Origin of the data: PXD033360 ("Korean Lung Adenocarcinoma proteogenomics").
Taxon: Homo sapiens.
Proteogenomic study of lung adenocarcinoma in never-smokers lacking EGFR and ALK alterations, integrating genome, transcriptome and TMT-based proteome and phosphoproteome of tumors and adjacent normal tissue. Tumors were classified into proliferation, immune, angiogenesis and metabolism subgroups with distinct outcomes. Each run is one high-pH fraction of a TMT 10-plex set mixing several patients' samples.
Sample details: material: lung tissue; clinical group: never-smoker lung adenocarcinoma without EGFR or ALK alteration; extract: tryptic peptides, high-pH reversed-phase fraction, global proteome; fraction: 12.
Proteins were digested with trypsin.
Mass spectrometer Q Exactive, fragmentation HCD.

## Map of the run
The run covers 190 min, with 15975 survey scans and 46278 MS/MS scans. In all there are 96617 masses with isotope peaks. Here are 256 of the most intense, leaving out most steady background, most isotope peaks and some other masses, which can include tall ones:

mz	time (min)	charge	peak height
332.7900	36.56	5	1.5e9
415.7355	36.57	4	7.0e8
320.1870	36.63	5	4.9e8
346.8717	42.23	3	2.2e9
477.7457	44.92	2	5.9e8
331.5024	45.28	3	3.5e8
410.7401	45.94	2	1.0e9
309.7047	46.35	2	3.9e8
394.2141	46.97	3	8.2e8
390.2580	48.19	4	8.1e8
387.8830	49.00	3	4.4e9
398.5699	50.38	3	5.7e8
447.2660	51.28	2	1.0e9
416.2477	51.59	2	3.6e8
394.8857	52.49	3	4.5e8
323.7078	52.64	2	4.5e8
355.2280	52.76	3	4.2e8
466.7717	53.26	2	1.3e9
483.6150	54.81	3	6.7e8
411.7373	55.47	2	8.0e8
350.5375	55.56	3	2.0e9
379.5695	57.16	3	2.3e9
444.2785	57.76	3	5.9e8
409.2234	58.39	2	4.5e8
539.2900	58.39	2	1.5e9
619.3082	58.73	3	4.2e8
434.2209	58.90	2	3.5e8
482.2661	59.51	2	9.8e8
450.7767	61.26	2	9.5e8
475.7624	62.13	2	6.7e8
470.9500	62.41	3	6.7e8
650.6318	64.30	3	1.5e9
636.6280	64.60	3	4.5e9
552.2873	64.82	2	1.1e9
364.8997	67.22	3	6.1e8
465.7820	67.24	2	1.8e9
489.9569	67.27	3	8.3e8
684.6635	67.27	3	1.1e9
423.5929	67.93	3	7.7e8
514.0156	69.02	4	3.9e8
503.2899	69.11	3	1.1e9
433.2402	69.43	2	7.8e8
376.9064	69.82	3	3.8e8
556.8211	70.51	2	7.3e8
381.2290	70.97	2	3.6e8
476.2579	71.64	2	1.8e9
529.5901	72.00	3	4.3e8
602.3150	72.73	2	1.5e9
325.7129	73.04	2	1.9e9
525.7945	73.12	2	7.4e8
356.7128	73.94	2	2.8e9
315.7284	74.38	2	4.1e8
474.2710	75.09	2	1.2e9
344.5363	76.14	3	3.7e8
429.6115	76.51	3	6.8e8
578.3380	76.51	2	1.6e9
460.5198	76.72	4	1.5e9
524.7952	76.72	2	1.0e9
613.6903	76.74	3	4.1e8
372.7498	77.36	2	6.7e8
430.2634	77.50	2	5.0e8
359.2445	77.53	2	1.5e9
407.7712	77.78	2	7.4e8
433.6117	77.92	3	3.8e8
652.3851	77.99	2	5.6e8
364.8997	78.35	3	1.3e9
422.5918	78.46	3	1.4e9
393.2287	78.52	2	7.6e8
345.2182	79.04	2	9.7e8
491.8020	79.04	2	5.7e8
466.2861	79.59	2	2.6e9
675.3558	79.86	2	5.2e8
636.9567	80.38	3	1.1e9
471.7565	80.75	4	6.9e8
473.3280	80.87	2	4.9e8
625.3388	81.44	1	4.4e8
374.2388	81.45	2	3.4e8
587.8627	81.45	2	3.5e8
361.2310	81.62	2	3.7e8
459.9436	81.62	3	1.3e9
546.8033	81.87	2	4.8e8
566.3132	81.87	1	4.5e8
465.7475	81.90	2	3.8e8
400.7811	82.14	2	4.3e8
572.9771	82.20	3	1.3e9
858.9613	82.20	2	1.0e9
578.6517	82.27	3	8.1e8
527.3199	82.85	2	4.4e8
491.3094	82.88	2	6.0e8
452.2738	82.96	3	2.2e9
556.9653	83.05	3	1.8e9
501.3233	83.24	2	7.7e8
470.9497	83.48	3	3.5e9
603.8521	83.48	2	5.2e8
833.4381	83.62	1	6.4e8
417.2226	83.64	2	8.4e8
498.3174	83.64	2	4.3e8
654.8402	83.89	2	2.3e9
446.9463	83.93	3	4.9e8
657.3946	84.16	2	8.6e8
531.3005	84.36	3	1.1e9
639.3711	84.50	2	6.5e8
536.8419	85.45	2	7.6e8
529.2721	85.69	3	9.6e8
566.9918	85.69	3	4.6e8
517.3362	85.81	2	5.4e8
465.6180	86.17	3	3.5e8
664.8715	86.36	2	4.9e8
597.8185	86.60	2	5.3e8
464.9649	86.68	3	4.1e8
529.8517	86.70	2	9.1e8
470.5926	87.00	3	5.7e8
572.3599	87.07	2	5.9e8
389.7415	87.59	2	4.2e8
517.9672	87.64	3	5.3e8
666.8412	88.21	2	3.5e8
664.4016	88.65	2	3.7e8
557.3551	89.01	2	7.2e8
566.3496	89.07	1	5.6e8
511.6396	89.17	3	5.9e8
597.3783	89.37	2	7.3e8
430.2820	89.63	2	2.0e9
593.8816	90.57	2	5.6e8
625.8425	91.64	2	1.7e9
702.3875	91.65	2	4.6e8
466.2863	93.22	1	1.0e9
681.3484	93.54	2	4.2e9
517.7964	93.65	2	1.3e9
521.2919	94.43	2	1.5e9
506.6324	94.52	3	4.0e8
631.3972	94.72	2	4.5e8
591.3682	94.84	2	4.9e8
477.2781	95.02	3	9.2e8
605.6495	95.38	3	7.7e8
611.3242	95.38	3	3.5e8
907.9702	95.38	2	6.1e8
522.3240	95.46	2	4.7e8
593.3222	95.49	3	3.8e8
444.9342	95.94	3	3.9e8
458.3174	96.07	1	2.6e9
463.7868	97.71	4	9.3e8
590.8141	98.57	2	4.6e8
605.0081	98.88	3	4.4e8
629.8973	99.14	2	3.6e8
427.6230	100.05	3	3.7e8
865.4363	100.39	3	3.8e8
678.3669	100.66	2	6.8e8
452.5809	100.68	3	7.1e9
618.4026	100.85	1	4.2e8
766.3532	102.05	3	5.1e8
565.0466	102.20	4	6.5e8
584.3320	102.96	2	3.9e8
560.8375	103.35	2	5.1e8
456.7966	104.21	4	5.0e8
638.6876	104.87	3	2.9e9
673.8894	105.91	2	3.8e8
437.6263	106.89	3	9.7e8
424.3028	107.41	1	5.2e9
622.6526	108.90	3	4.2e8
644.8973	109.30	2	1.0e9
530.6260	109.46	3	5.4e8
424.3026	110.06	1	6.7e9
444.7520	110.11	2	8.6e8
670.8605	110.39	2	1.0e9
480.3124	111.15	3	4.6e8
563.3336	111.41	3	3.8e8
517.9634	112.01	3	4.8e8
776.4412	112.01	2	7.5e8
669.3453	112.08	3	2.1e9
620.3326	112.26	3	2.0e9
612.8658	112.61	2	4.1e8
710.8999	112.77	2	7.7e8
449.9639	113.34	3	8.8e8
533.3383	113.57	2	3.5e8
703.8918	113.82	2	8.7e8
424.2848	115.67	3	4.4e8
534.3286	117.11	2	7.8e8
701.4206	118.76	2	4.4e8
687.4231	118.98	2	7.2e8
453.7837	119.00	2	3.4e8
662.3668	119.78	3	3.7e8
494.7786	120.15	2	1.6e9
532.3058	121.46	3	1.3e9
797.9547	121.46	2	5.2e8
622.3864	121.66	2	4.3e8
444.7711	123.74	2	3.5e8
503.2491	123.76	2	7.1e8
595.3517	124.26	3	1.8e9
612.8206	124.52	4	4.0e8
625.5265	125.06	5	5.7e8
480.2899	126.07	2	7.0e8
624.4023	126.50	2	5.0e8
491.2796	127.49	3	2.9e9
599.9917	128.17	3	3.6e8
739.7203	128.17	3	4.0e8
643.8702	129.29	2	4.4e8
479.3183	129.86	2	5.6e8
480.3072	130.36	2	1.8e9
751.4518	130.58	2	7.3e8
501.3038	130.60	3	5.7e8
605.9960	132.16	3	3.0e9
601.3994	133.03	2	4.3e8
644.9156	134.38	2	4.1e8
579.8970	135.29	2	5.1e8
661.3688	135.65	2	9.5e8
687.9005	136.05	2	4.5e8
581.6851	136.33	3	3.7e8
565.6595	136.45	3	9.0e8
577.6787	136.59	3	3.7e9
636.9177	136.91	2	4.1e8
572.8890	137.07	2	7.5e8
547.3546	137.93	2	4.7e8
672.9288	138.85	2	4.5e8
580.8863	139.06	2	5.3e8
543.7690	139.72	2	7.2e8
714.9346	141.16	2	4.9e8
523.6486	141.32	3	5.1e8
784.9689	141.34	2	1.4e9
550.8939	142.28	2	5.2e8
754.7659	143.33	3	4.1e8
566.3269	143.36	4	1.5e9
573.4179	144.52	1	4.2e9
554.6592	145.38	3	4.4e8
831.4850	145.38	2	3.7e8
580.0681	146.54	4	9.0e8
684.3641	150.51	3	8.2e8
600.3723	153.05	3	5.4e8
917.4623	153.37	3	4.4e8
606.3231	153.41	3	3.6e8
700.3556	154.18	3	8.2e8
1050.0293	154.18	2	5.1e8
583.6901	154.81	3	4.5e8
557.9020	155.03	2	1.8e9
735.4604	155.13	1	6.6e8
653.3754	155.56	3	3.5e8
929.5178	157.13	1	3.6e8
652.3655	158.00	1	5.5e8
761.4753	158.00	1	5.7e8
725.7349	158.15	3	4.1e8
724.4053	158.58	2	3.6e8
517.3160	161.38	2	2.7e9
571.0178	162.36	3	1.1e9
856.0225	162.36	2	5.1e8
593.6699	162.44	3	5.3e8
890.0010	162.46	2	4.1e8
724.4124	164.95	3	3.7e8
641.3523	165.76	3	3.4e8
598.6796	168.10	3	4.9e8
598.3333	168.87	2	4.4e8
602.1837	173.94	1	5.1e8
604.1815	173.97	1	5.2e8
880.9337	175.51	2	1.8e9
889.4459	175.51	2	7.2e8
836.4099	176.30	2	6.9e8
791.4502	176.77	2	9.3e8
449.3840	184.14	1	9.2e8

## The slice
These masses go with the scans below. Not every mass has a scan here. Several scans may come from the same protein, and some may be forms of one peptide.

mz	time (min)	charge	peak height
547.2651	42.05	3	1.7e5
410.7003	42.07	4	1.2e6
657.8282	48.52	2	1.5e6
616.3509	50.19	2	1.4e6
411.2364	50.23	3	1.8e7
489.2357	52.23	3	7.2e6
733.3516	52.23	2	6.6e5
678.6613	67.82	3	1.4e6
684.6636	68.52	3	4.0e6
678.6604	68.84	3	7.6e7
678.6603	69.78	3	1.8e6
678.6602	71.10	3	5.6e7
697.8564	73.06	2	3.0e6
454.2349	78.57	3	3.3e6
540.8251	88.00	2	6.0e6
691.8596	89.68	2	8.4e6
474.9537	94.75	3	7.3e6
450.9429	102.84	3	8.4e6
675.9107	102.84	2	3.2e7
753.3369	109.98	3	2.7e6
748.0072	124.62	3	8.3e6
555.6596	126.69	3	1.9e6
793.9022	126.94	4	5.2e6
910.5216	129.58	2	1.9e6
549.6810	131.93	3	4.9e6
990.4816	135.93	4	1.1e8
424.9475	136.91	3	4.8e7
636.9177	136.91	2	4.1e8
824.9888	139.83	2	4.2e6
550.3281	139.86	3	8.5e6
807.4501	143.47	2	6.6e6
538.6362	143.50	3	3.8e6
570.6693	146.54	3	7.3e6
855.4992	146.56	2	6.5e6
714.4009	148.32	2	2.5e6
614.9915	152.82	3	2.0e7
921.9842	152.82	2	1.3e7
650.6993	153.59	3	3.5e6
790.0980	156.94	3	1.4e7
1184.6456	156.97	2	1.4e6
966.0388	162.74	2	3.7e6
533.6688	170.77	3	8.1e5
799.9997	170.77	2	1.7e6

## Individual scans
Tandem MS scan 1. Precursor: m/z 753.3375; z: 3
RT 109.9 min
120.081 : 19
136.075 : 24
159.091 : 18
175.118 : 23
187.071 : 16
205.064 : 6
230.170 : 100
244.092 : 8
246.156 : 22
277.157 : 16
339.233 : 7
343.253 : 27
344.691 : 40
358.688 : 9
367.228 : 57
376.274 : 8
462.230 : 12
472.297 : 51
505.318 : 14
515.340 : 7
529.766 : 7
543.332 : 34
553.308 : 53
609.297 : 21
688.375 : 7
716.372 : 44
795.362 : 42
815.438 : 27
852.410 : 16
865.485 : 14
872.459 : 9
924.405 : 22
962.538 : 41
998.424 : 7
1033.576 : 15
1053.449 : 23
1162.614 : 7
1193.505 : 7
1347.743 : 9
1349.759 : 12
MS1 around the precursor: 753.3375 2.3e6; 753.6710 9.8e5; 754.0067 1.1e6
Ion assignments:
y1 175.118
y2 246.156
y4 462.230
y5 609.297
y7 795.362
y8 924.405
y9 1053.449
b1 367.228
b2 553.308
b2++ 277.157
b3 716.372
b3++ 358.688
b4 815.438
b5 872.459
b7++ 529.766
y11-CH4SO 1193.505
a1 339.233
a3 688.375
int. GE 187.071
int. GM(ox) 205.064
int. GEG 244.092
imm. F 120.081
imm. Y 136.075
imm. W 159.091
tag ion 230.170
Best match: (tmt)-HWYVGEGM(ox)EEGEFSEAR - 99%
Protein: Tubulin alpha-1B chain (TUBA1B, P68363) (or a close relative)

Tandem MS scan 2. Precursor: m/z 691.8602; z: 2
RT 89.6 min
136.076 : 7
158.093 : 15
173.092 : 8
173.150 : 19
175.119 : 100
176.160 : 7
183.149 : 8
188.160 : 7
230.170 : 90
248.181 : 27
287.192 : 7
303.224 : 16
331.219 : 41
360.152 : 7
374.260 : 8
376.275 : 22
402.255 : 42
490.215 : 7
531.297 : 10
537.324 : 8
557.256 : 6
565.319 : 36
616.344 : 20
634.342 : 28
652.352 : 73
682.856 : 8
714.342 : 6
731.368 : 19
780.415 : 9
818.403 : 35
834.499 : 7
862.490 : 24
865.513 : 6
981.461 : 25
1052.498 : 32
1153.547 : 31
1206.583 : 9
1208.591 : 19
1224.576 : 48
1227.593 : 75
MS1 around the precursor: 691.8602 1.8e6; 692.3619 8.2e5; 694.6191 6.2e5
Ion assignments:
y1 175.119
y7 731.368
y8 818.403
y9 981.461
y10 1052.498
b1 331.219
b2 402.255
b3 565.319
b4 652.352
b6 862.490
b10 1208.591
y1-NH3 158.093
y3-NH3 360.152
y7-NH3 714.342
b4-H2O 634.342
a1 303.224
a2 374.260
a3 537.324
parent-H2O++ 682.856
int. PLGSSD 557.256
imm. Y 136.076
tag ion 230.170
Best match: (tmt)-TAYSPLGSSDR - 99%
Protein: Aldo-keto reductase family 1 member A1 (AKR1A1, P14550)

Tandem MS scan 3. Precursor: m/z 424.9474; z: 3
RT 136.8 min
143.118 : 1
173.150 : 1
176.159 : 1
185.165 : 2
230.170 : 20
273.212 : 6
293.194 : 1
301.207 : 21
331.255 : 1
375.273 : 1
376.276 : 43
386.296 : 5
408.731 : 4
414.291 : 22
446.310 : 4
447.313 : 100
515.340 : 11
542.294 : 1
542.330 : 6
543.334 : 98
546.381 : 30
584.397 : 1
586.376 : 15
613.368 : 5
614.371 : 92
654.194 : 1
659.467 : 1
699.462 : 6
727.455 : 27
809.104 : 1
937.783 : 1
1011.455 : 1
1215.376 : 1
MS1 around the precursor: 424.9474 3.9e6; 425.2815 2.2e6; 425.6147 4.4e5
Ion assignments:
y1 376.276
y2 447.313
y3 546.381
y4 659.467
b1 301.207
b2 414.291
b3 543.334
b4 614.371
b5 727.455
a1 273.212
a2 386.296
a3 515.340
a4 586.376
a5 699.462
tag ion 230.170
Best match: (tmt)-ALEALVAK(tmt) - 99%
Protein: Aldo-keto reductase family 1 member A1 (AKR1A1, P14550)

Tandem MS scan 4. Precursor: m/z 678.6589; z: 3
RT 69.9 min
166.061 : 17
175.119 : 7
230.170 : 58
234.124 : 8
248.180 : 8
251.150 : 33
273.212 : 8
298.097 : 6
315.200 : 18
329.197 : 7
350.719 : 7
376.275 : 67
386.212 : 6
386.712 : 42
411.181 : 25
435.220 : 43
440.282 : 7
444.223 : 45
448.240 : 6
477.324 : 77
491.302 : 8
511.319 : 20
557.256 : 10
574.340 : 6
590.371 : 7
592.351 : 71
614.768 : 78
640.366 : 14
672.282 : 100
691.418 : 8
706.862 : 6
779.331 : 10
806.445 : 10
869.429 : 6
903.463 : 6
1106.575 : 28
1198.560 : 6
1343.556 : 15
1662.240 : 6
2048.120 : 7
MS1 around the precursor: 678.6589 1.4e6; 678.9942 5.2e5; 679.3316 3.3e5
Ion assignments:
y1 376.275
y2 477.324
y3 592.351
y4 691.418
y5 806.445
b4++ 329.197
b5++ 386.712
b6 869.429
b6++ 435.220
b8++ 557.256
b9++ 614.768
b10 1343.556
b10++ 672.282
b12++ 779.331
y3-H2O 574.340
y6-H2O 903.463
b2-NH3 440.282
b3-NH3 511.319
b4-NH3 640.366
tag ion 230.170
Best match: (tmt)-RAAEDD(-h2o)EDDDVDTK(tmt) - 65%; else (tmt)-RAAEDDED(-h2o)DDVDTK(tmt) - 10%; else (tmt)-RAAEDDEDD(-h2o)DVDTK(tmt) - 5%; else anything else - 20%
Localization is not certain.
Protein: Prothymosin alpha (PTMA, P06454)

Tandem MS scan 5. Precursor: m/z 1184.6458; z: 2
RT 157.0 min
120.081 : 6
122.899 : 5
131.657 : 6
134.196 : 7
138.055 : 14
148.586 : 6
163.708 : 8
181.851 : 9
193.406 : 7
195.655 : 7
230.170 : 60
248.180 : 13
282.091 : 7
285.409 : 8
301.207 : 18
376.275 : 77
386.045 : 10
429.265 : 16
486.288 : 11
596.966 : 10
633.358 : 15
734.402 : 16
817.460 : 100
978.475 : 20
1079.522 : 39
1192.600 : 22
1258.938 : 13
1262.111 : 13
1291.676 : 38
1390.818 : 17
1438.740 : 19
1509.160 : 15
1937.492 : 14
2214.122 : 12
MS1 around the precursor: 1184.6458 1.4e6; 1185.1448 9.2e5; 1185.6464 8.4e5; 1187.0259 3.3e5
Ion assignments:
y1 376.275
y5 817.460
y10 1390.818
b1 301.207
b2 429.265
b3 486.288
b4 633.358
b5 734.402
b7 978.475
b8 1079.522
b9 1192.600
b10 1291.676
b11 1438.740
imm. F 120.081
tag ion 230.170
Best match: (tmt)-AQGFTEDTIVFLPQTDK(tmt) - 99%
Protein: Prostaglandin-H2 D-isomerase (PTGDS, P41222)

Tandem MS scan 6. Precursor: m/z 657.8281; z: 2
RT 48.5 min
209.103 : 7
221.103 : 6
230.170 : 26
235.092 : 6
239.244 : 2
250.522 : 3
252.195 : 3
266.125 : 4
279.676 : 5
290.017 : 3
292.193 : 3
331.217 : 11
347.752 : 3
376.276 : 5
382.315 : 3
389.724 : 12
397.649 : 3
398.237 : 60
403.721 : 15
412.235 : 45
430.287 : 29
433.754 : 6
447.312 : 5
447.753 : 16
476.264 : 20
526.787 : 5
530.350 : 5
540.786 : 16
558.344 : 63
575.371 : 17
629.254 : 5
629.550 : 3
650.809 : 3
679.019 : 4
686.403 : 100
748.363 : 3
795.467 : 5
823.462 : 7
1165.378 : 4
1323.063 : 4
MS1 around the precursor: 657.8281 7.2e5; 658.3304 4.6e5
Ion assignments:
y2 235.092
y6 629.254
b1 331.217
b2 430.287
b3 558.344
b4 686.403
b5 823.462
b5++ 412.235
b6++ 447.753
b7++ 476.264
b8++ 540.786
b5-NH3++ 403.721
a3 530.350
a5 795.467
int. HA 209.103
int. QH 266.125
tag ion 230.170
Best match: (tmt)-TVQQHAGETD - 99%
Protein: Hydroxyacylglutathione hydrolase, mitochondrial (HAGH, Q16775)

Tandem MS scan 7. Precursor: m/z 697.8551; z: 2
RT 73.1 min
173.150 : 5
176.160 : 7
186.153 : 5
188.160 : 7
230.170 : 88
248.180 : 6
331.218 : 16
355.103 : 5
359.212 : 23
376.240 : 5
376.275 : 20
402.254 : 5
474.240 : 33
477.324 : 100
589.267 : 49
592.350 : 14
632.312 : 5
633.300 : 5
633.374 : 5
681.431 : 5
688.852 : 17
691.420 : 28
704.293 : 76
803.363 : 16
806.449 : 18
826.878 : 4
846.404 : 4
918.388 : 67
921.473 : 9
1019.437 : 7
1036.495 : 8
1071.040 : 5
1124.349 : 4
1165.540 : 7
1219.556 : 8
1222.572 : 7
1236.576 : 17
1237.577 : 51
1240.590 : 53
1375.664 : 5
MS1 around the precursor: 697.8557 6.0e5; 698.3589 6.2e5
Ion assignments:
y1 376.275
y2 477.324
y3 592.350
y4 691.420
y5 806.449
y6 921.473
y7 1036.495
b1 359.212
b2 474.240
b3 589.267
b4 704.293
b5 803.363
b6 918.388
b7 1019.437
a1 331.218
parent-H2O++ 688.852
tag ion 230.170
Best match: (tmt)-EDDDVDTK(tmt) - 99%
Protein: Prothymosin alpha (PTMA, P06454)

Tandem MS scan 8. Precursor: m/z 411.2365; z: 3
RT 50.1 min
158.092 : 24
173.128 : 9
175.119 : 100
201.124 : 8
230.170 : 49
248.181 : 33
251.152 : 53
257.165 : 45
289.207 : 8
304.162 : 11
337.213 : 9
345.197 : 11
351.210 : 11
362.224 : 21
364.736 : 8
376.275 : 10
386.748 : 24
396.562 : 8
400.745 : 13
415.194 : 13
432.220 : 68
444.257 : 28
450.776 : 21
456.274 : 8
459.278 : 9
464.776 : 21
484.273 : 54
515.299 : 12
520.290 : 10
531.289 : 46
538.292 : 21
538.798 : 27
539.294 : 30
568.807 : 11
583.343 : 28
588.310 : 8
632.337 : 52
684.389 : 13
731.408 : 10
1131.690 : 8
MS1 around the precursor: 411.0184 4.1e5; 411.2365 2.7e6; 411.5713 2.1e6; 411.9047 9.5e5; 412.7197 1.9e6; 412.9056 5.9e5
Ion assignments:
y1 175.119
y2 304.162
y3 432.220
y4 531.289
y5 632.337
y6 731.408
y7++ 444.257
b1 345.197
b2++ 251.152
b4++ 351.210
b5++ 400.745
b6++ 464.776
y1-NH3 158.092
y3-NH3 415.194
b2-NH3 484.273
b3-NH3 583.343
b4-NH3 684.389
b7-H2O++ 520.290
int. VT-CO 173.128
int. VT 201.124
tag ion 230.170
Best match: (tmt)-DRVTVQER - 99%
Protein: Microfibrillar-associated protein 1 (MFAP1, P55081)

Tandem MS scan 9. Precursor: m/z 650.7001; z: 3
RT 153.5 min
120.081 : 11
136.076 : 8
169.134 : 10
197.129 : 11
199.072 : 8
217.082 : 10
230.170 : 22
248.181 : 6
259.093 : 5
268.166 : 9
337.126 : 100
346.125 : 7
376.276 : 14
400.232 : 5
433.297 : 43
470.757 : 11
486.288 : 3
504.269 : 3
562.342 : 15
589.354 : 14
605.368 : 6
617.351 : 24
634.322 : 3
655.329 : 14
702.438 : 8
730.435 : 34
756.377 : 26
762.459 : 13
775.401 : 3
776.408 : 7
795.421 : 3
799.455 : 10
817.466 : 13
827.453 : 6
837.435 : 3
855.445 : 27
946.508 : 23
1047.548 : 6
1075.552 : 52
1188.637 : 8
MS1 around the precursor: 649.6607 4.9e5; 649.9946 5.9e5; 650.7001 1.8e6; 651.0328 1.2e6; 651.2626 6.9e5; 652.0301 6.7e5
Ion assignments:
y1 376.276
y2 433.297
y3 562.342
y5 762.459
b2 504.269
b3 617.351
b4 730.435
b5 817.466
b6 946.508
b7 1075.552
b8 1188.637
b5-H2O 799.455
a3 589.354
a4 702.438
int. SE-H2O 199.072
int. SE 217.082
int. EE 259.093
int. SEE 346.125
imm. Y 136.076
tag ion 230.170
Best match: (tmt)-Q(-nh3)YIISEELISEGK(tmt) - 75%; else anything else - 25%
Protein: ADP-sugar pyrophosphatase (NUDT5, Q9UKK9), if the peptide is right

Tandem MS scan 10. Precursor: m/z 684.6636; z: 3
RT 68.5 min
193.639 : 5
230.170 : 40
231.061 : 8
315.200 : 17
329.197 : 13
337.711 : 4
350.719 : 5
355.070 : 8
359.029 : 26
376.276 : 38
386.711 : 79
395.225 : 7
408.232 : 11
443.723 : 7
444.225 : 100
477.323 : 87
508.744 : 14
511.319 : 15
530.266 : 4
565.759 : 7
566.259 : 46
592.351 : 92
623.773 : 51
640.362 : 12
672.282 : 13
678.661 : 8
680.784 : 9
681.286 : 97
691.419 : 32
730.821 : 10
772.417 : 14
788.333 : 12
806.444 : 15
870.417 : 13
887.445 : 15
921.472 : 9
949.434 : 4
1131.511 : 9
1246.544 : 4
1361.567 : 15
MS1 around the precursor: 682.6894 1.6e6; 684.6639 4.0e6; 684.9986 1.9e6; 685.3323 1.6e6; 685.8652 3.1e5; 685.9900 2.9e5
Relative to scan 7, this peptide measures about 657.27 Da heavier. Shared peaks include scan 7's y1, y2, y3, y4, y5 and y6. Shifted by that mass: scan 7's b2 to 1131.511 (b8 here), b3 to 1246.544 (b9 here), b4 to 1361.567 (b10 here).
Ion assignments:
y1 376.276
y2 477.323
y3 592.351
y4 691.419
y5 806.444
y6 921.472
b1++ 193.639
b4++ 329.197
b5 772.417
b5++ 386.711
b6 887.445
b6++ 444.225
b7++ 508.744
b8 1131.511
b8++ 566.259
b9 1246.544
b9++ 623.773
b10 1361.567
b10++ 681.286
b11++ 730.821
b12++ 788.333
b3-NH3 511.319
b4-NH3 640.362
b6-NH3 870.417
b10-H2O++ 672.282
parent-H2O+++ 678.661
int. DD 231.061
tag ion 230.170
Best match: (tmt)-RAAEDDEDDDVDTK(tmt) - 99%
Protein: Prothymosin alpha (PTMA, P06454)

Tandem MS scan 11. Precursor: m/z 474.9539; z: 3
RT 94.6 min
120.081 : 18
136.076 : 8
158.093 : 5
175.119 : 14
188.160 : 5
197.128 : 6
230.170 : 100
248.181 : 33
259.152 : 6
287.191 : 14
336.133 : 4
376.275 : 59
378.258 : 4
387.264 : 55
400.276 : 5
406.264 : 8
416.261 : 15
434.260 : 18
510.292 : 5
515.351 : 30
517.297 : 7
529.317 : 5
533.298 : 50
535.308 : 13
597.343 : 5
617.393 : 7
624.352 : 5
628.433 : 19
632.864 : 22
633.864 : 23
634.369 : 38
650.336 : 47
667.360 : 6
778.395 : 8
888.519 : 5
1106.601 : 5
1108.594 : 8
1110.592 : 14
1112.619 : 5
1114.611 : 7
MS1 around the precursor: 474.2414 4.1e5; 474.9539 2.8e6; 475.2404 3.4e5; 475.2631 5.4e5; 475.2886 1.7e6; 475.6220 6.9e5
Ion assignments:
y1 376.275
y4++ 387.264
b1 287.191
b2 434.260
b3 535.308
b4 650.336
b5 778.395
y2-NH3 515.351
y3-NH3 628.433
b3-H2O 517.297
a2 406.264
imm. F 120.081
tag ion 230.170
Best match: (tmt)-GFTDQLRK(tmt) - 98%
Protein: Protein argonaute-3 (AGO3, Q9H9G7)

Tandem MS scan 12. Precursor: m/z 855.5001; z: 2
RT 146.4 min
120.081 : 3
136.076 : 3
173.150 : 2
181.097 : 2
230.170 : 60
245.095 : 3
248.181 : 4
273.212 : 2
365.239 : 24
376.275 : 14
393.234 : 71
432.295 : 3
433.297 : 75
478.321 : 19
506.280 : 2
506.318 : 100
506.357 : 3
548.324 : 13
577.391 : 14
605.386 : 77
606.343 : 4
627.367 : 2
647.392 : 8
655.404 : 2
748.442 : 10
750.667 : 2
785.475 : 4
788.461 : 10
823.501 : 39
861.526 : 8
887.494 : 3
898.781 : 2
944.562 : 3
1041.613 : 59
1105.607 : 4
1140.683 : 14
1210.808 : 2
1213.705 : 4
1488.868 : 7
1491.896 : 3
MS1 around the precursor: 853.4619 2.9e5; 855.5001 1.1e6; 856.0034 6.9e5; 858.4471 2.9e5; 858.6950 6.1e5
Ion assignments:
y1 376.275
y2 433.297
y3 548.324
y4 647.392
y5 748.442
y6 861.526
y8 1105.607
b1 393.234
b2 506.318
b3 605.386
y7-CH4SO 944.562
y8-CH4SO 1041.613
y9-CH4SO 1140.683
b5-CH4SO 785.475
b9-CH4SO 1213.705
a1 365.239
a2 478.321
a3 577.391
parent-CH4SO++ 823.501
int. PM(ox) 245.095
imm. Y 136.076
tag ion 230.170
Best match: (tmt)-YIVPM(ox)LTVDGK(tmt) - 99%
Protein: Aldo-keto reductase family 1 member A1 (AKR1A1, P14550)

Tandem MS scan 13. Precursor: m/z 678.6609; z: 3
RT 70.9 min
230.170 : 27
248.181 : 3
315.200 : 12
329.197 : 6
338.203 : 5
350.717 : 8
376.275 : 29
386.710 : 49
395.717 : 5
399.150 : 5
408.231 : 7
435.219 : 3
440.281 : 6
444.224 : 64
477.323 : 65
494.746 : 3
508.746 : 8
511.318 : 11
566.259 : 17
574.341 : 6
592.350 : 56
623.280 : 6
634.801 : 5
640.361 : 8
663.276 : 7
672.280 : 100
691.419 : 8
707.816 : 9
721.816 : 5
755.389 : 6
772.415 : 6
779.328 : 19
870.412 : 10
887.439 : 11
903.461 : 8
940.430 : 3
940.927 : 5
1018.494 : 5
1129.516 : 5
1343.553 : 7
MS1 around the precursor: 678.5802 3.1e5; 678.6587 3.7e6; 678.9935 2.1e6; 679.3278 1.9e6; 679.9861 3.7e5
Ion assignments:
y1 376.275
y2 477.323
y3 592.350
y4 691.419
y6 903.461
y7 1018.494
b4++ 329.197
b5 772.415
b5++ 386.710
b6 887.439
b6++ 444.224
b7++ 508.746
b8++ 566.259
b10 1343.553
b10++ 672.280
b11++ 721.816
b12++ 779.328
y3-H2O 574.341
y8-H2O 1129.516
b2-NH3 440.281
b3-NH3 511.318
b4-NH3 640.361
b5-NH3 755.389
b6-NH3 870.412
b6-H2O++ 435.219
b10-H2O++ 663.276
tag ion 230.170
Best match: (tmt)-RAAEDDEDD(-h2o)DVDTK(tmt) - 45%; else (tmt)-RAAEDDEDDD(-h2o)VDTK(tmt) - 45%
Localization is not certain.
Protein: Prothymosin alpha (PTMA, P06454)

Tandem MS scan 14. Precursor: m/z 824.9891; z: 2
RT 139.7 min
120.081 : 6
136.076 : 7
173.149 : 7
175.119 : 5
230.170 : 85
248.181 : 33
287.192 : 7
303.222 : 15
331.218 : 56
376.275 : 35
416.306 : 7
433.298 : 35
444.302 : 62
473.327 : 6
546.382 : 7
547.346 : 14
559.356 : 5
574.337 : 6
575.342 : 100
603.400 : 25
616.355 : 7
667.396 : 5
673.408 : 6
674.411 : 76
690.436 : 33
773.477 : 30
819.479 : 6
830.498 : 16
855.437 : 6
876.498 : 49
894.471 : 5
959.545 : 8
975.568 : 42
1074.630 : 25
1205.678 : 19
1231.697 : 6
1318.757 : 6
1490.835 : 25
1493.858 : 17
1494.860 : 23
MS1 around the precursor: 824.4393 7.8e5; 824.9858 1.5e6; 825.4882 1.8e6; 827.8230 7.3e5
Ion assignments:
y1 376.275
y2 433.298
y3 546.382
y4 603.400
y5 690.436
y6 819.479
y7 876.498
y8 975.568
y9 1074.630
y10 1205.678
y11 1318.757
b1 331.218
b2 444.302
b3 575.342
b4 674.411
b5 773.477
b6 830.498
b7 959.545
y5-NH3 673.408
a1 303.222
a2 416.306
a3 547.346
tag ion 230.170
Best match: (tmt)-TLMVVGESGLGK(tmt) - 99%
Protein: Septin-2 (SEPTIN2, Q15019) (or a close relative)

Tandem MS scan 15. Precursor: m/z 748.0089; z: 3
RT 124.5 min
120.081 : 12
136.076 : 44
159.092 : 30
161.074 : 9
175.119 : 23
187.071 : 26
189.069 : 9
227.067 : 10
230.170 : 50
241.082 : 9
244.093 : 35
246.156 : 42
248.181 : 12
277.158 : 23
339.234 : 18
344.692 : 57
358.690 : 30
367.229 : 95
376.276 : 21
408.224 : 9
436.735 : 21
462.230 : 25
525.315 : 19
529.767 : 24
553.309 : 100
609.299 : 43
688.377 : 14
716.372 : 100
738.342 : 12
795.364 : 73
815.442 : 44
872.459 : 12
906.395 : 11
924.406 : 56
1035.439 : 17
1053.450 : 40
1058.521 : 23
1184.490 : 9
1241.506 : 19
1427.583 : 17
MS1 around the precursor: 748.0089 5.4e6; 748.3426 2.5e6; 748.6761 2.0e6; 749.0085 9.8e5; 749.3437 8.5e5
Relative to scan 1, this peptide measures about 15.99 Da lighter. The peaks in common include scan 1's b7++, y1, y2, y4, y5, y7, y8 and y9.
Ion assignments:
y1 175.119
y2 246.156
y4 462.230
y5 609.299
y6 738.342
y7 795.364
y8 924.406
y9 1053.450
y10 1184.490
y11 1241.506
y13 1427.583
b1 367.229
b2 553.309
b2++ 277.158
b3 716.372
b3++ 358.690
b4 815.442
b4++ 408.224
b5 872.459
b5++ 436.735
b7 1058.521
b7++ 529.767
y8-H2O 906.395
y9-H2O 1035.439
a1 339.234
a2 525.315
a3 688.377
int. GM-CO 161.074
int. GE 187.071
int. GM 189.069
int. GEG 244.093
imm. F 120.081
imm. Y 136.076
imm. W 159.092
tag ion 230.170
Best match: (tmt)-HWYVGEGMEEGEFSEAR - 99%
Protein: Tubulin alpha-1B chain (TUBA1B, P68363) (or a close relative)

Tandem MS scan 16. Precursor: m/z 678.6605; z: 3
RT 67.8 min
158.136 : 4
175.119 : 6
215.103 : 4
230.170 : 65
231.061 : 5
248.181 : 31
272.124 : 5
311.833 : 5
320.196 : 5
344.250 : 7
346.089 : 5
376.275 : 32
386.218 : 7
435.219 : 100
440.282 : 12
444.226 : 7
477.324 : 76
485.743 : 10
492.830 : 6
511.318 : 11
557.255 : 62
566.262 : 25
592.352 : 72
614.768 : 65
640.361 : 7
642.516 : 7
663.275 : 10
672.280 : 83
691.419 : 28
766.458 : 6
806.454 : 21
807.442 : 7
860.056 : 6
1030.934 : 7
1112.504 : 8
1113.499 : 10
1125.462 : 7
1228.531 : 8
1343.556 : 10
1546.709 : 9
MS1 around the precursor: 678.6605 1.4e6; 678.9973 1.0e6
Ion assignments: none
Best match: no confident match

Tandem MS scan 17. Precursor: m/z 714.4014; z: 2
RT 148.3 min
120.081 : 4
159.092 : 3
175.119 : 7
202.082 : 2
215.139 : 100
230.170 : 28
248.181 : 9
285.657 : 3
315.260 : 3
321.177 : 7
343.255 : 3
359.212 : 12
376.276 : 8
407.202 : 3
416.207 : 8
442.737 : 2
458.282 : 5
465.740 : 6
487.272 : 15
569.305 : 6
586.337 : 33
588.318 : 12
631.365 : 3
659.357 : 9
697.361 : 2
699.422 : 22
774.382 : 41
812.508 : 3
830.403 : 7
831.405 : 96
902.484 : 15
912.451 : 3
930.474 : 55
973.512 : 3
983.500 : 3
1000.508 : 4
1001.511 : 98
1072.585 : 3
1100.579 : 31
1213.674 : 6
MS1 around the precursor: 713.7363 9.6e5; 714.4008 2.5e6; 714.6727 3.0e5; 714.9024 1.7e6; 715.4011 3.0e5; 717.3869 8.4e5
Ion assignments:
y2 215.139
b1 359.212
b2 487.272
b3 588.318
b4 659.357
b5 774.382
b6 831.405
b7 930.474
b8 1001.511
b9 1100.579
b10 1213.674
b8-H2O 983.500
a4 631.365
a7 902.484
a8 973.512
a9 1072.585
tag ion 230.170
Best match: (tmt)-EQTADGVAVIPV - 99%
Protein: ADP-sugar pyrophosphatase (NUDT5, Q9UKK9)

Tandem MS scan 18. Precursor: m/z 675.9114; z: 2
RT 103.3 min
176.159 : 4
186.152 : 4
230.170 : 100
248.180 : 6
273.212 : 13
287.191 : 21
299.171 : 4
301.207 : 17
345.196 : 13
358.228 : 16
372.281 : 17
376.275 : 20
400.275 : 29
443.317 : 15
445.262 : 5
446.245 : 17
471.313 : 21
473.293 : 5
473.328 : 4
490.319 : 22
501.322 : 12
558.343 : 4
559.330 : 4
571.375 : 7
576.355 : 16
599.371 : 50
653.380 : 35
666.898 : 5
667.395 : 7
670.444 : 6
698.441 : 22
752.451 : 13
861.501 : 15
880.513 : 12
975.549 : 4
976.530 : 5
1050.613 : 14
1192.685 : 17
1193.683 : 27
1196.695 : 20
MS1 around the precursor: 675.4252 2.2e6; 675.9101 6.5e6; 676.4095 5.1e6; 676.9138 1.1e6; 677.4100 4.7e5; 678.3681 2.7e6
Ion assignments:
y1 376.275
y2 490.319
y3 653.380
y4 752.451
y5 880.513
y7 1050.613
b1 301.207
b2 358.228
b3 471.313
b4 599.371
b5 698.441
b6 861.501
b7 975.549
y2-NH3 473.293
a1 273.212
a3 443.317
a4 571.375
a5 670.444
parent-H2O++ 666.898
parent-NH3++ 667.395
int. GLQ 299.171
tag ion 230.170
Best match: (tmt)-AGLQVYNK(tmt) - 99%
Protein: CD59 glycoprotein (CD59, P13987)

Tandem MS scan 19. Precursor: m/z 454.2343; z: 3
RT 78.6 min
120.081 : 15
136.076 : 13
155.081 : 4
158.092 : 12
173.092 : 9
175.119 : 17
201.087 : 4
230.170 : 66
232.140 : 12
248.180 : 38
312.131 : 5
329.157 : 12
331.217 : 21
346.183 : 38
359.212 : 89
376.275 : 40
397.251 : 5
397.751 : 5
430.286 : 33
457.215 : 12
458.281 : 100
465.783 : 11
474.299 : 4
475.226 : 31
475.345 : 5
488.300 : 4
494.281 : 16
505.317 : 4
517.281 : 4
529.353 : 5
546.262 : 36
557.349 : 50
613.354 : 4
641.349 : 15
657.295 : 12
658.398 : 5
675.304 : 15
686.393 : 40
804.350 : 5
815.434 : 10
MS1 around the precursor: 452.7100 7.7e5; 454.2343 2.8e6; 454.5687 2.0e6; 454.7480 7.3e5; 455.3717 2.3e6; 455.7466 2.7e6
Ion assignments:
y1 175.119
y2 232.140
y3 346.183
y4 475.226
y5 546.262
y6 675.304
y7 804.350
b1 359.212
b2 458.281
b3 557.349
b4 686.393
b5 815.434
y1-NH3 158.092
y3-NH3 329.157
y4-H2O 457.215
y6-H2O 657.295
a1 331.217
a2 430.286
a3 529.353
a4 658.398
int. EA-CO 173.092
int. EA 201.087
tag ion 230.170
Best match: (tmt)-EVVEEAENGR - 99%
Protein: Prothymosin alpha (PTMA, P06454)

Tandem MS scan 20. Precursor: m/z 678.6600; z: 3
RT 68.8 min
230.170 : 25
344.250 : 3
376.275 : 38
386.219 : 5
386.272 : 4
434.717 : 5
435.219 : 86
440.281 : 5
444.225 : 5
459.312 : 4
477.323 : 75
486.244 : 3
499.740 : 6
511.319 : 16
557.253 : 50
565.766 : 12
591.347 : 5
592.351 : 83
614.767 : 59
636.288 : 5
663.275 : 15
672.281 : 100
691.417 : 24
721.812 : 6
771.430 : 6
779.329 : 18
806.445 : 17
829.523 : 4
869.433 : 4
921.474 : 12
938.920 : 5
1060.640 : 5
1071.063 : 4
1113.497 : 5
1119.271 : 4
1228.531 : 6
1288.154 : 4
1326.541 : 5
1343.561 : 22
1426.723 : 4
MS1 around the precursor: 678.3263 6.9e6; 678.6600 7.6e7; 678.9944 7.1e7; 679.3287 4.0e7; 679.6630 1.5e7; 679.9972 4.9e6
Ion assignments:
y1 376.275
y2 477.323
y3 592.351
y4 691.417
y5 806.445
y6 921.474
b1 386.272
b6 869.433
b6++ 435.219
b7++ 499.740
b8 1113.497
b8++ 557.253
b9 1228.531
b9++ 614.767
b10 1343.561
b10++ 672.281
b11++ 721.812
b12++ 779.329
y2-H2O 459.312
b2-NH3 440.281
b3-NH3 511.319
b10-NH3 1326.541
b10-H2O++ 663.275
tag ion 230.170
Best match: (tmt)-RAAED(-h2o)DEDDDVDTK(tmt) - 40%; else (tmt)-RAAEDD(-h2o)EDDDVDTK(tmt) - 40%; else (tmt)-RAAE(-h2o)DDEDDDVDTK(tmt) - 10%
Localization is not certain.
Protein: Prothymosin alpha (PTMA, P06454)

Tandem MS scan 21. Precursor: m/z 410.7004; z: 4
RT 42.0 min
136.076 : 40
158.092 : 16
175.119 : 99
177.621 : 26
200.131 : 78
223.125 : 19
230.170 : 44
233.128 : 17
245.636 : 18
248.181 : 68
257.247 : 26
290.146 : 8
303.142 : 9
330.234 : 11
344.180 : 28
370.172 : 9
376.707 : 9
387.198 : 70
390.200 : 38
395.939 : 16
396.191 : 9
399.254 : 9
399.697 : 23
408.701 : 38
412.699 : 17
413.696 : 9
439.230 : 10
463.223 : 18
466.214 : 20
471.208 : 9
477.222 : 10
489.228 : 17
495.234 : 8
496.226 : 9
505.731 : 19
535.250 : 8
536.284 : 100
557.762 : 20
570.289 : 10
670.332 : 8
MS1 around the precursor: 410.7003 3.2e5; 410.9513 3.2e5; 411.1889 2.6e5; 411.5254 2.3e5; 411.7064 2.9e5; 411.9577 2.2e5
Ion assignments:
y1 175.119
y2 290.146
y3 387.198
y6++ 344.180
y7++ 408.701
y8++ 466.214
b1 390.200
b4++ 412.699
b5++ 477.222
b6++ 505.731
b10+++ 489.228
y1-NH3 158.092
y3-NH3 370.172
y6-NH3 670.332
y7-H2O++ 399.697
b2-H2O 535.250
imm. Y 136.076
tag ion 230.170
Best match: (tmt)-C(cam)YRDEGSRPDR - 99%
Protein: Aspartate--tRNA ligase, mitochondrial (DARS2, Q6PI48)

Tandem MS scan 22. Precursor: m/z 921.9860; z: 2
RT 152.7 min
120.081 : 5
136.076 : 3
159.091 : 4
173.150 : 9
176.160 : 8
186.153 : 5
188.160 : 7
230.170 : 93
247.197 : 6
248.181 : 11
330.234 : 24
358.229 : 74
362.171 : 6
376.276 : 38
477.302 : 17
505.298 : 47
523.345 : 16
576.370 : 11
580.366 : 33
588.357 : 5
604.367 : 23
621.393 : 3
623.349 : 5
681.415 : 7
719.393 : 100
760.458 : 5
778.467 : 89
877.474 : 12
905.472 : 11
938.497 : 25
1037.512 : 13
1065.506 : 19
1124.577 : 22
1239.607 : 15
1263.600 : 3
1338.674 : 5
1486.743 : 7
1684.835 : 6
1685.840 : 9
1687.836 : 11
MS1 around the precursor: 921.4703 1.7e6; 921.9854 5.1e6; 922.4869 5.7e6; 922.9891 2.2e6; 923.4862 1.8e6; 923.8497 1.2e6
Ion assignments:
y1 376.276
y2 523.345
y3 580.366
y4 681.415
y5 778.467
y6 938.497
y7 1124.577
y8 1239.607
y9 1338.674
b1 358.229
b2 505.298
b3 604.367
b4 719.393
b5 905.472
b6 1065.506
b8 1263.600
y5-H2O 760.458
a1 330.234
a2 477.302
a3 576.370
a5 877.474
a6 1037.512
int. FVD 362.171
imm. F 120.081
imm. W 159.091
tag ion 230.170
Best match: (tmt)-QFVDWC(cam)PTGFK(tmt) - 99%
Protein: Tubulin alpha-1B chain (TUBA1B, P68363) (or a close relative)

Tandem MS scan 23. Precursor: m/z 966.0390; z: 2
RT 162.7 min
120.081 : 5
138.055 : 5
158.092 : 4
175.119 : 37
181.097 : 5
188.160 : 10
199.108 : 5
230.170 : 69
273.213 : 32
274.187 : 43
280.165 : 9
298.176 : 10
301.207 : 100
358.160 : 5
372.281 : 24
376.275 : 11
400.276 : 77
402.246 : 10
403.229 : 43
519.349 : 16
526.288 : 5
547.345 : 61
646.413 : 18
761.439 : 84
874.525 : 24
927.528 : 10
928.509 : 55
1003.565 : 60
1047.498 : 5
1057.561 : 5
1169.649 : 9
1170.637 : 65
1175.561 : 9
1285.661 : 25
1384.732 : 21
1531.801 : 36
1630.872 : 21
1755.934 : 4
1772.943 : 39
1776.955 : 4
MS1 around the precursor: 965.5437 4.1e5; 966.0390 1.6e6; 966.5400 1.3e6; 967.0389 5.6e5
Ion assignments:
y1 175.119
y2 274.187
y3 403.229
y8 928.509
y9 1057.561
y10 1170.637
y11 1285.661
y12 1384.732
y13 1531.801
y14 1630.872
b1 301.207
b2 400.276
b3 547.345
b4 646.413
b5 761.439
b6 874.525
b7 1003.565
y1-NH3 158.092
a1 273.213
a2 372.281
a3 519.349
int. PT-H2O 181.097
int. PT 199.108
int. PTV-H2O 280.165
int. PTV 298.176
int. DLE 358.160
int. PTVID 526.288
imm. F 120.081
tag ion 230.170
Best match: (tmt)-AVFVDLEPTVIDEVR - 99%
Protein: Tubulin alpha-1B chain (TUBA1B, P68363) (or a close relative)

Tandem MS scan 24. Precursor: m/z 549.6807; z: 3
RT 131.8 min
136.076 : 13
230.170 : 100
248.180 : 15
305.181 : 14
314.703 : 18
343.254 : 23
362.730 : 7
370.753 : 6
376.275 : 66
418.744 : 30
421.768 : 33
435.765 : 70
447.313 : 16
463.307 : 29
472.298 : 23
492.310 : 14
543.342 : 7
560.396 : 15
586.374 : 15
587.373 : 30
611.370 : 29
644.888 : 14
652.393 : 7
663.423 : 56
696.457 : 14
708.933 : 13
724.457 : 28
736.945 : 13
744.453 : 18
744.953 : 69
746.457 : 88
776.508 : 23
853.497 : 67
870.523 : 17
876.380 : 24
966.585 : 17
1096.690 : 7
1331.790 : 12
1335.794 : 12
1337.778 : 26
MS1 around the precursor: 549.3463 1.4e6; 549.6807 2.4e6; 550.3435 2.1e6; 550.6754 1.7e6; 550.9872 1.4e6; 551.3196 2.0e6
Ion assignments:
y1 376.275
y2 463.307
y4 663.423
y5 776.508
y9++ 652.393
b1 343.254
b2 472.298
b3++ 314.703
b5 870.523
b5++ 435.765
b6++ 492.310
b7 1096.690
b3-NH3 611.370
b4-NH3 724.457
b4-NH3++ 362.730
b5-NH3 853.497
b6-NH3 966.585
parent-H2O+++ 543.342
tag ion 230.170
Best match: (tmt)-LERLEILSSK(tmt) via the M+1 peak - 99%
Protein: Golgi SNAP receptor complex member 2 (GOSR2, O14653)

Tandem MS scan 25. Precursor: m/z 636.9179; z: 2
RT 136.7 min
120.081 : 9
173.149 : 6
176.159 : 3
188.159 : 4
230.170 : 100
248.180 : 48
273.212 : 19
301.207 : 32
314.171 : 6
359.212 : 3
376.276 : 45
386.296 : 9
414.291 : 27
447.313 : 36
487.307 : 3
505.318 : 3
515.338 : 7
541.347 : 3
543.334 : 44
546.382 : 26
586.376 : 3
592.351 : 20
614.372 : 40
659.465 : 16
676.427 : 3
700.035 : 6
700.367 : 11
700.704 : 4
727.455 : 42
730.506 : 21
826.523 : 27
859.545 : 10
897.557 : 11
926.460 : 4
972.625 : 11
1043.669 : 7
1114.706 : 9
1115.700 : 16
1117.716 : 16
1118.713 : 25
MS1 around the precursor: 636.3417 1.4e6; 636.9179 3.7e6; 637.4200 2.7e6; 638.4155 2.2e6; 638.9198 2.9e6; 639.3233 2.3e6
Same neutral mass as scan 3, at another charge and at about the same time. Shared peaks include that scan's b2, b3, b4, b5, y1, y2, y3 and y4.
Ion assignments:
y1 376.276
y2 447.313
y3 546.382
y4 659.465
y5 730.506
y6 859.545
y7 972.625
b1 301.207
b2 414.291
b3 543.334
b4 614.372
b5 727.455
b6 826.523
b7 897.557
a1 273.212
a2 386.296
a3 515.338
a4 586.376
int. LEA 314.171
tag ion 230.170
Best match: (tmt)-ALEALVAK(tmt) - 99%
Protein: Aldo-keto reductase family 1 member A1 (AKR1A1, P14550)

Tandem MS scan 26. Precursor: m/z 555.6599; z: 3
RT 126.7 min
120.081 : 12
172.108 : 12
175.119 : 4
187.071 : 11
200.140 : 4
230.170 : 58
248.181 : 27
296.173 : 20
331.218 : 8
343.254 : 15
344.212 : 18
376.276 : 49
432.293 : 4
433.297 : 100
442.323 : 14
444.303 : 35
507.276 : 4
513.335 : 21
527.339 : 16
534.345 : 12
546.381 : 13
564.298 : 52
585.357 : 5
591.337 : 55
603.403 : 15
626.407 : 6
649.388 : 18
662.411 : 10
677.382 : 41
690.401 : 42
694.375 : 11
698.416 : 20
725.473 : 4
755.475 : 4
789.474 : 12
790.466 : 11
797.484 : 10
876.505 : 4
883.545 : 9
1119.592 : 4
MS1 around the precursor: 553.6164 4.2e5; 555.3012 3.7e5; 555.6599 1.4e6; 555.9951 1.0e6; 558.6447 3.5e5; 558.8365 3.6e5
Against scan 14, this peptide measures about 15.99 Da heavier. Recurring here: scan 14's b1, b2, y1, y2, y3, y4 and y7. Moved by the same mass: that scan's b3 to 591.337, b4 to 690.401, b5 to 789.474.
Ion assignments:
y1 376.276
y2 433.297
y3 546.381
y4 603.403
y7 876.505
b1 331.218
b2 444.303
b3 591.337
b4 690.401
b5 789.474
b9 1119.592
b3-CH4SO 527.339
b4-CH4SO 626.407
b5-CH4SO 725.473
a4 662.411
int. GE 187.071
tag ion 230.170
Best match: (tmt)-TLM(ox)VVGESGLGK(tmt) - 99%
Protein: Septin-2 (SEPTIN2, Q15019) (or a close relative)

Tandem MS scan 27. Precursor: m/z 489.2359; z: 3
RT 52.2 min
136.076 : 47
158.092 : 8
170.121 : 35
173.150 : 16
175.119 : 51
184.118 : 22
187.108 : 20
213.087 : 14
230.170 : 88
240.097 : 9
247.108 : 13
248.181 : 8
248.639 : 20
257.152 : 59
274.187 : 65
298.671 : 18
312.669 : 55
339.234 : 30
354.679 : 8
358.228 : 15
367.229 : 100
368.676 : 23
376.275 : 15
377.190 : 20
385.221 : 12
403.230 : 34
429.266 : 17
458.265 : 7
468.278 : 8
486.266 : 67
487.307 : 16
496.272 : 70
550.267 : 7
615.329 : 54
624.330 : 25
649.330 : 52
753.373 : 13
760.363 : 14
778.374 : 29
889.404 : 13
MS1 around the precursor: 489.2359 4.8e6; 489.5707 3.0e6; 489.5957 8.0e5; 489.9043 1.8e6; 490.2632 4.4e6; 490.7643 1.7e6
Ion assignments:
y1 175.119
y2 274.187
y3 403.230
y4 550.267
b1 367.229
b1++ 184.118
b2 496.272
b2++ 248.639
b3 624.330
b3++ 312.669
b4 753.373
b4++ 377.190
y1-NH3 158.092
y3-H2O 385.221
y4-CH4SO 486.266
y5-CH4SO 649.330
y6-CH4SO 778.374
b4-NH3++ 368.676
a1 339.234
a2 468.278
imm. Y 136.076
tag ion 230.170
Best match: (tmt)-HEQEYM(ox)EVR - 99%
Protein: Transmembrane emp24 domain-containing protein 2 (TMED2, Q15363)

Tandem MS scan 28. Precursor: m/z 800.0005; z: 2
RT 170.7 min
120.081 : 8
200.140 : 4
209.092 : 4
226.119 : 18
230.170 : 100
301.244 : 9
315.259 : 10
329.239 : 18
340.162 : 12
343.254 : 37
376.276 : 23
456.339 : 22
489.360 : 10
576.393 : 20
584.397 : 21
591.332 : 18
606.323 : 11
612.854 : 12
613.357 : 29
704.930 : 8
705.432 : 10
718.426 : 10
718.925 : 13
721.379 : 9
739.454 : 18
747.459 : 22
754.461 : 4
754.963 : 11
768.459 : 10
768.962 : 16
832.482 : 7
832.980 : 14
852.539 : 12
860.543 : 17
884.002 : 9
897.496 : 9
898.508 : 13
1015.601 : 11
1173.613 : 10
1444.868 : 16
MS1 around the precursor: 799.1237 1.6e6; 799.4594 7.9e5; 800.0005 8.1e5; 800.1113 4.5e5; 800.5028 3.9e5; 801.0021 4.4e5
Ion assignments:
y1 376.276
y2 489.360
y3 576.393
y4 739.454
y5 852.539
y6 1015.601
b1 343.254
b2 456.339
b3 584.397
b4 747.459
b5 860.543
a1 315.259
tag ion 230.170
Best match: (tmt)-LLQYLYSLK(tmt) - 99%
Protein: Protein farnesyltransferase subunit beta (FNTB, P49356)

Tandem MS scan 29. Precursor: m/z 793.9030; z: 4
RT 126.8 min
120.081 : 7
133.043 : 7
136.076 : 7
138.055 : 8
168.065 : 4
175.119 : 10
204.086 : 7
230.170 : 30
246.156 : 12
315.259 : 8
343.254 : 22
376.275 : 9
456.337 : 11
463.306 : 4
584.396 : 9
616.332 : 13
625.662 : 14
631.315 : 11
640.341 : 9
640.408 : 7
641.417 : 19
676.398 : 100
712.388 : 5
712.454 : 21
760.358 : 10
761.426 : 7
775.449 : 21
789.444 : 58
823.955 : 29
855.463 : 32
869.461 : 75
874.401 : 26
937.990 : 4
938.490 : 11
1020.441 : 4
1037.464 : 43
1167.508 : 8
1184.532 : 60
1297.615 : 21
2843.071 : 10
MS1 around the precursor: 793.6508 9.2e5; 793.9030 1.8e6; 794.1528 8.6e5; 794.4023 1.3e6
Ion assignments:
y1 175.119
y2 246.156
y5 631.315
y6 760.358
y7 874.401
y8 1037.464
y9 1184.532
y10 1297.615
b1 343.254
b2 456.337
b3 584.396
b4 641.417
b5 712.454
b11++ 676.398
b13++ 789.444
b14++ 869.461
b15++ 937.990
b15+++ 625.662
y8-NH3 1020.441
y9-NH3 1167.508
a1 315.259
int. PTIRGD 640.341
imm. F 120.081
imm. C(cam) 133.043
imm. Y 136.076
tag ion 230.170
b15++ isotope 938.490
Best match: (tmt)-LIQGAPTIRGDPEC(cam)HLFYNEQQEAR via the M+1 peak - 99%
Protein: Insulin-like growth factor-binding protein 2 (IGFBP2, P18065)

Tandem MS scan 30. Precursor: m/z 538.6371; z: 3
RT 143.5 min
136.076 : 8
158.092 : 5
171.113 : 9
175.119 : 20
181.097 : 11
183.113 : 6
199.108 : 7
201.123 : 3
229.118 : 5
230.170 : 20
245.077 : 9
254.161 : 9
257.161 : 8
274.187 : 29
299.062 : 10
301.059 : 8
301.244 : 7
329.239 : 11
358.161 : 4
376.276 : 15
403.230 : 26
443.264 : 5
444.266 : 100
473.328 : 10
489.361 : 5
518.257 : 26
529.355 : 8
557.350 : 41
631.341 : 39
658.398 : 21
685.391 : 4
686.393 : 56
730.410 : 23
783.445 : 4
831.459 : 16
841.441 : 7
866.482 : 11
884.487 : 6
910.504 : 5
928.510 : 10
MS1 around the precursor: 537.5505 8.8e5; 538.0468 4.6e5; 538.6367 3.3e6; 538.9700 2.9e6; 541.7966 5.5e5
Compared with scan 23, the neutral mass is about 317.17 Da lighter. The peaks in common include scan 23's y1, y2, y3 and y8. Moved by the same mass: scan 23's b4 to 329.239 (b1 here), b5 to 444.266 (b2 here), b6 to 557.350 (b3 here), b7 to 686.393 (b4 here).
Ion assignments:
y1 175.119
y2 274.187
y3 403.230
y4 518.257
y5 631.341
y6 730.410
y7 831.459
y8 928.510
b1 329.239
b2 444.266
b3 557.350
b4 686.393
b5 783.445
b6 884.487
y1-NH3 158.092
y2-NH3 257.161
y8-H2O 910.504
b6-H2O 866.482
a1 301.244
a3 529.355
a4 658.398
int. PT-CO 171.113
int. PT-H2O 181.097
int. TV-H2O 183.113
int. PT 199.108
int. TV 201.123
int. DL 229.118
int. DE 245.077
int. DLE 358.161
tag ion 230.170
Best match: (tmt)-VDLEPTVIDEVR - 99%
Protein: Tubulin alpha-1B chain (TUBA1B, P68363) (or a close relative)

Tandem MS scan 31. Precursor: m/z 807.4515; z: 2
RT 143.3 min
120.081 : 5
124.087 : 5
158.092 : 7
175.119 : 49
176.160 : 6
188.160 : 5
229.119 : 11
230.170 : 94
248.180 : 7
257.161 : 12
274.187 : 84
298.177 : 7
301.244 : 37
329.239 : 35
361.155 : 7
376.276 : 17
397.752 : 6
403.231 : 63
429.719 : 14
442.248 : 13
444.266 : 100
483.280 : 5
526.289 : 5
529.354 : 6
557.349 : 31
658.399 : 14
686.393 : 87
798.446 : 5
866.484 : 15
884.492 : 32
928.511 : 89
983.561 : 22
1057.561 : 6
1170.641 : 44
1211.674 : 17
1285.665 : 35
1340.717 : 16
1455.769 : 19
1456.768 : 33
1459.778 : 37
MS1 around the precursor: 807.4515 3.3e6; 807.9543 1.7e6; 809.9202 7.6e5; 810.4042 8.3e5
Same neutral mass as scan 30, at another charge and at about the same time. Shared peaks include scan 30's b2, b3, b4, b6, y1, y2, y3 and y8.
Ion assignments:
y1 175.119
y2 274.187
y3 403.231
y8 928.511
y9 1057.561
y10 1170.641
y11 1285.665
b1 329.239
b2 444.266
b3 557.349
b4 686.393
b6 884.492
b7 983.561
b9 1211.674
b10 1340.717
y1-NH3 158.092
y2-NH3 257.161
b6-H2O 866.484
a1 301.244
a3 529.354
a4 658.399
parent-H2O++ 798.446
int. DL 229.119
int. PTV 298.177
int. PTVID 526.289
tag ion 230.170
Best match: (tmt)-VDLEPTVIDEVR - 99%
Protein: Tubulin alpha-1B chain (TUBA1B, P68363) (or a close relative)

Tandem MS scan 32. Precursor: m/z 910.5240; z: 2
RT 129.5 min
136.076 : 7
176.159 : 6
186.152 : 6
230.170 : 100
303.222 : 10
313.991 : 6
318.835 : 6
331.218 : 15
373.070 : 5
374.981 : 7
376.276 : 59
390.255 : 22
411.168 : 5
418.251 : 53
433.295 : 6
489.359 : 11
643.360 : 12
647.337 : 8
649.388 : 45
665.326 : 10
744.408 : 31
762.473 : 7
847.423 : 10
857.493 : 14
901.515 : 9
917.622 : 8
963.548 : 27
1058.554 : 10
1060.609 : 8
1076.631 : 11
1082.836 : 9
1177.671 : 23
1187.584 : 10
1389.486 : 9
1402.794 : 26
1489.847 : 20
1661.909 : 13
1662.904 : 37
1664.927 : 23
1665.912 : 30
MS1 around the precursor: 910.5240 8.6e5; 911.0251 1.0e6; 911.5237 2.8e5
Ion assignments:
y1 376.276
y2 489.359
y3 649.388
y4 762.473
y6 963.548
y7 1076.631
y8 1177.671
y10 1402.794
b1 331.218
b2 418.251
b4 643.360
b5 744.408
b6 857.493
b8 1058.554
a1 303.222
a2 390.255
parent-H2O++ 901.515
tag ion 230.170
Best match: (tmt)-TSPQTLSNLC(cam)LK(tmt) - 99%
Protein: Protein argonaute-3 (AGO3, Q9H9G7) (or a close relative)

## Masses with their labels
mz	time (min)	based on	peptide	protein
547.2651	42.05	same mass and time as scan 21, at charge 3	(tmt)-C(cam)YRDEGSRPDR	DARS2
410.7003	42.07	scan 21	(tmt)-C(cam)YRDEGSRPDR	DARS2
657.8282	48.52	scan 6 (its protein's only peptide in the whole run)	(tmt)-TVQQHAGETD	HAGH (rests on one peptide)
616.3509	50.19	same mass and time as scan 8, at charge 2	(tmt)-DRVTVQER	MFAP1
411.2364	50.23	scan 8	(tmt)-DRVTVQER	MFAP1
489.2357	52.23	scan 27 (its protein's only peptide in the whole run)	(tmt)-HEQEYM(ox)EVR	TMED2 (rests on one peptide)
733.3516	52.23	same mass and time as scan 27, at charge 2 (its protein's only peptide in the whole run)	(tmt)-HEQEYM(ox)EVR	TMED2 (rests on one peptide)
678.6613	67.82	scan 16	unassigned	-
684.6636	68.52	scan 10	(tmt)-RAAEDDEDDDVDTK(tmt)	PTMA
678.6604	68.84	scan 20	(tmt)-RAAED(-h2o)DEDDDVDTK(tmt) (site uncertain)	PTMA
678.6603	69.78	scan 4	(tmt)-RAAEDD(-h2o)EDDDVDTK(tmt) (site uncertain)	PTMA
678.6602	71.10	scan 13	(tmt)-RAAEDDEDD(-h2o)DVDTK(tmt) (site uncertain)	PTMA
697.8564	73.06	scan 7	(tmt)-EDDDVDTK(tmt)	PTMA
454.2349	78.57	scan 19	(tmt)-EVVEEAENGR	PTMA
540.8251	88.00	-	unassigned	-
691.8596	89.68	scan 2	(tmt)-TAYSPLGSSDR	AKR1A1
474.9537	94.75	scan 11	(tmt)-GFTDQLRK(tmt)	AGO3
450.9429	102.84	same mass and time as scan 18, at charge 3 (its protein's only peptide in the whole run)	(tmt)-AGLQVYNK(tmt)	CD59 (rests on one peptide)
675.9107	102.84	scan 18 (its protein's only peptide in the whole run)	(tmt)-AGLQVYNK(tmt)	CD59 (rests on one peptide)
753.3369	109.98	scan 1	(tmt)-HWYVGEGM(ox)EEGEFSEAR	TUBA1B (or a close relative)
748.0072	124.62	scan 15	(tmt)-HWYVGEGMEEGEFSEAR	TUBA1B (or a close relative)
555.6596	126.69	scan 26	(tmt)-TLM(ox)VVGESGLGK(tmt)	SEPTIN2 (or a close relative)
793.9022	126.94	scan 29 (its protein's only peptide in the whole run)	(tmt)-LIQGAPTIRGDPEC(cam)HLFYNEQQEAR via the M+1 peak	IGFBP2 (rests on one peptide)
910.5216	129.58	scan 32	(tmt)-TSPQTLSNLC(cam)LK(tmt)	AGO3 (or a close relative)
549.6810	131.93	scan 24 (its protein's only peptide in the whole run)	(tmt)-LERLEILSSK(tmt) via the M+1 peak	GOSR2 (rests on one peptide)
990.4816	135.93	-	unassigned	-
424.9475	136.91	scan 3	(tmt)-ALEALVAK(tmt)	AKR1A1
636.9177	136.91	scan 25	(tmt)-ALEALVAK(tmt)	AKR1A1
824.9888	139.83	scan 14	(tmt)-TLMVVGESGLGK(tmt)	SEPTIN2 (or a close relative)
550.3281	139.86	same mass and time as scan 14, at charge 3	(tmt)-TLMVVGESGLGK(tmt)	SEPTIN2 (or a close relative)
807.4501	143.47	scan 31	(tmt)-VDLEPTVIDEVR	TUBA1B (or a close relative)
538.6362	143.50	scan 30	(tmt)-VDLEPTVIDEVR	TUBA1B (or a close relative)
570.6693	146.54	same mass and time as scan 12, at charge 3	(tmt)-YIVPM(ox)LTVDGK(tmt)	AKR1A1
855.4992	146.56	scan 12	(tmt)-YIVPM(ox)LTVDGK(tmt)	AKR1A1
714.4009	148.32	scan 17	(tmt)-EQTADGVAVIPV	NUDT5
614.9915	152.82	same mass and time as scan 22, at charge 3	(tmt)-QFVDWC(cam)PTGFK(tmt)	TUBA1B (or a close relative)
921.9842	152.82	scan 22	(tmt)-QFVDWC(cam)PTGFK(tmt)	TUBA1B (or a close relative)
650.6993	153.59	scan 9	(tmt)-Q(-nh3)YIISEELISEGK(tmt) (uncertain)	NUDT5, if the peptide is right
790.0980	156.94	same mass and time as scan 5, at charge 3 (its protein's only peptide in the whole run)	(tmt)-AQGFTEDTIVFLPQTDK(tmt)	PTGDS (rests on one peptide)
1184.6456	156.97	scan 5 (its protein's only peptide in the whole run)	(tmt)-AQGFTEDTIVFLPQTDK(tmt)	PTGDS (rests on one peptide)
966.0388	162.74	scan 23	(tmt)-AVFVDLEPTVIDEVR	TUBA1B (or a close relative)
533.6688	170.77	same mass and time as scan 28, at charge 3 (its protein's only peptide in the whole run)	(tmt)-LLQYLYSLK(tmt)	FNTB (rests on one peptide)
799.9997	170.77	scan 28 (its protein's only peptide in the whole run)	(tmt)-LLQYLYSLK(tmt)	FNTB (rests on one peptide)

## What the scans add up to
- Scans 1, 15, 22, 23, 30 and 31: 4 peptides of Tubulin alpha-1B chain (TUBA1B, P68363). These scans cover residues 65-79, 342-352 and 406-422 of its 451 residues. Each could also come from a close relative.
- Scans 2, 3, 12 and 25: 3 peptides of Aldo-keto reductase family 1 member A1 (AKR1A1, P14550). These scans cover residues 146-153, 208-218 and 298-308 of its 325 residues.
- Scans 4, 7, 10, 13, 19 and 20: 3 peptides of Prothymosin alpha (PTMA, P06454). These scans cover residues 22-31 and 90-103 of its 111 residues.
- Scans 11 and 32: 2 peptides of Protein argonaute-3 (AGO3, Q9H9G7). These scans cover residues 470-477 and 556-567 of its 860 residues. 1 of the peptides could also come from a close relative.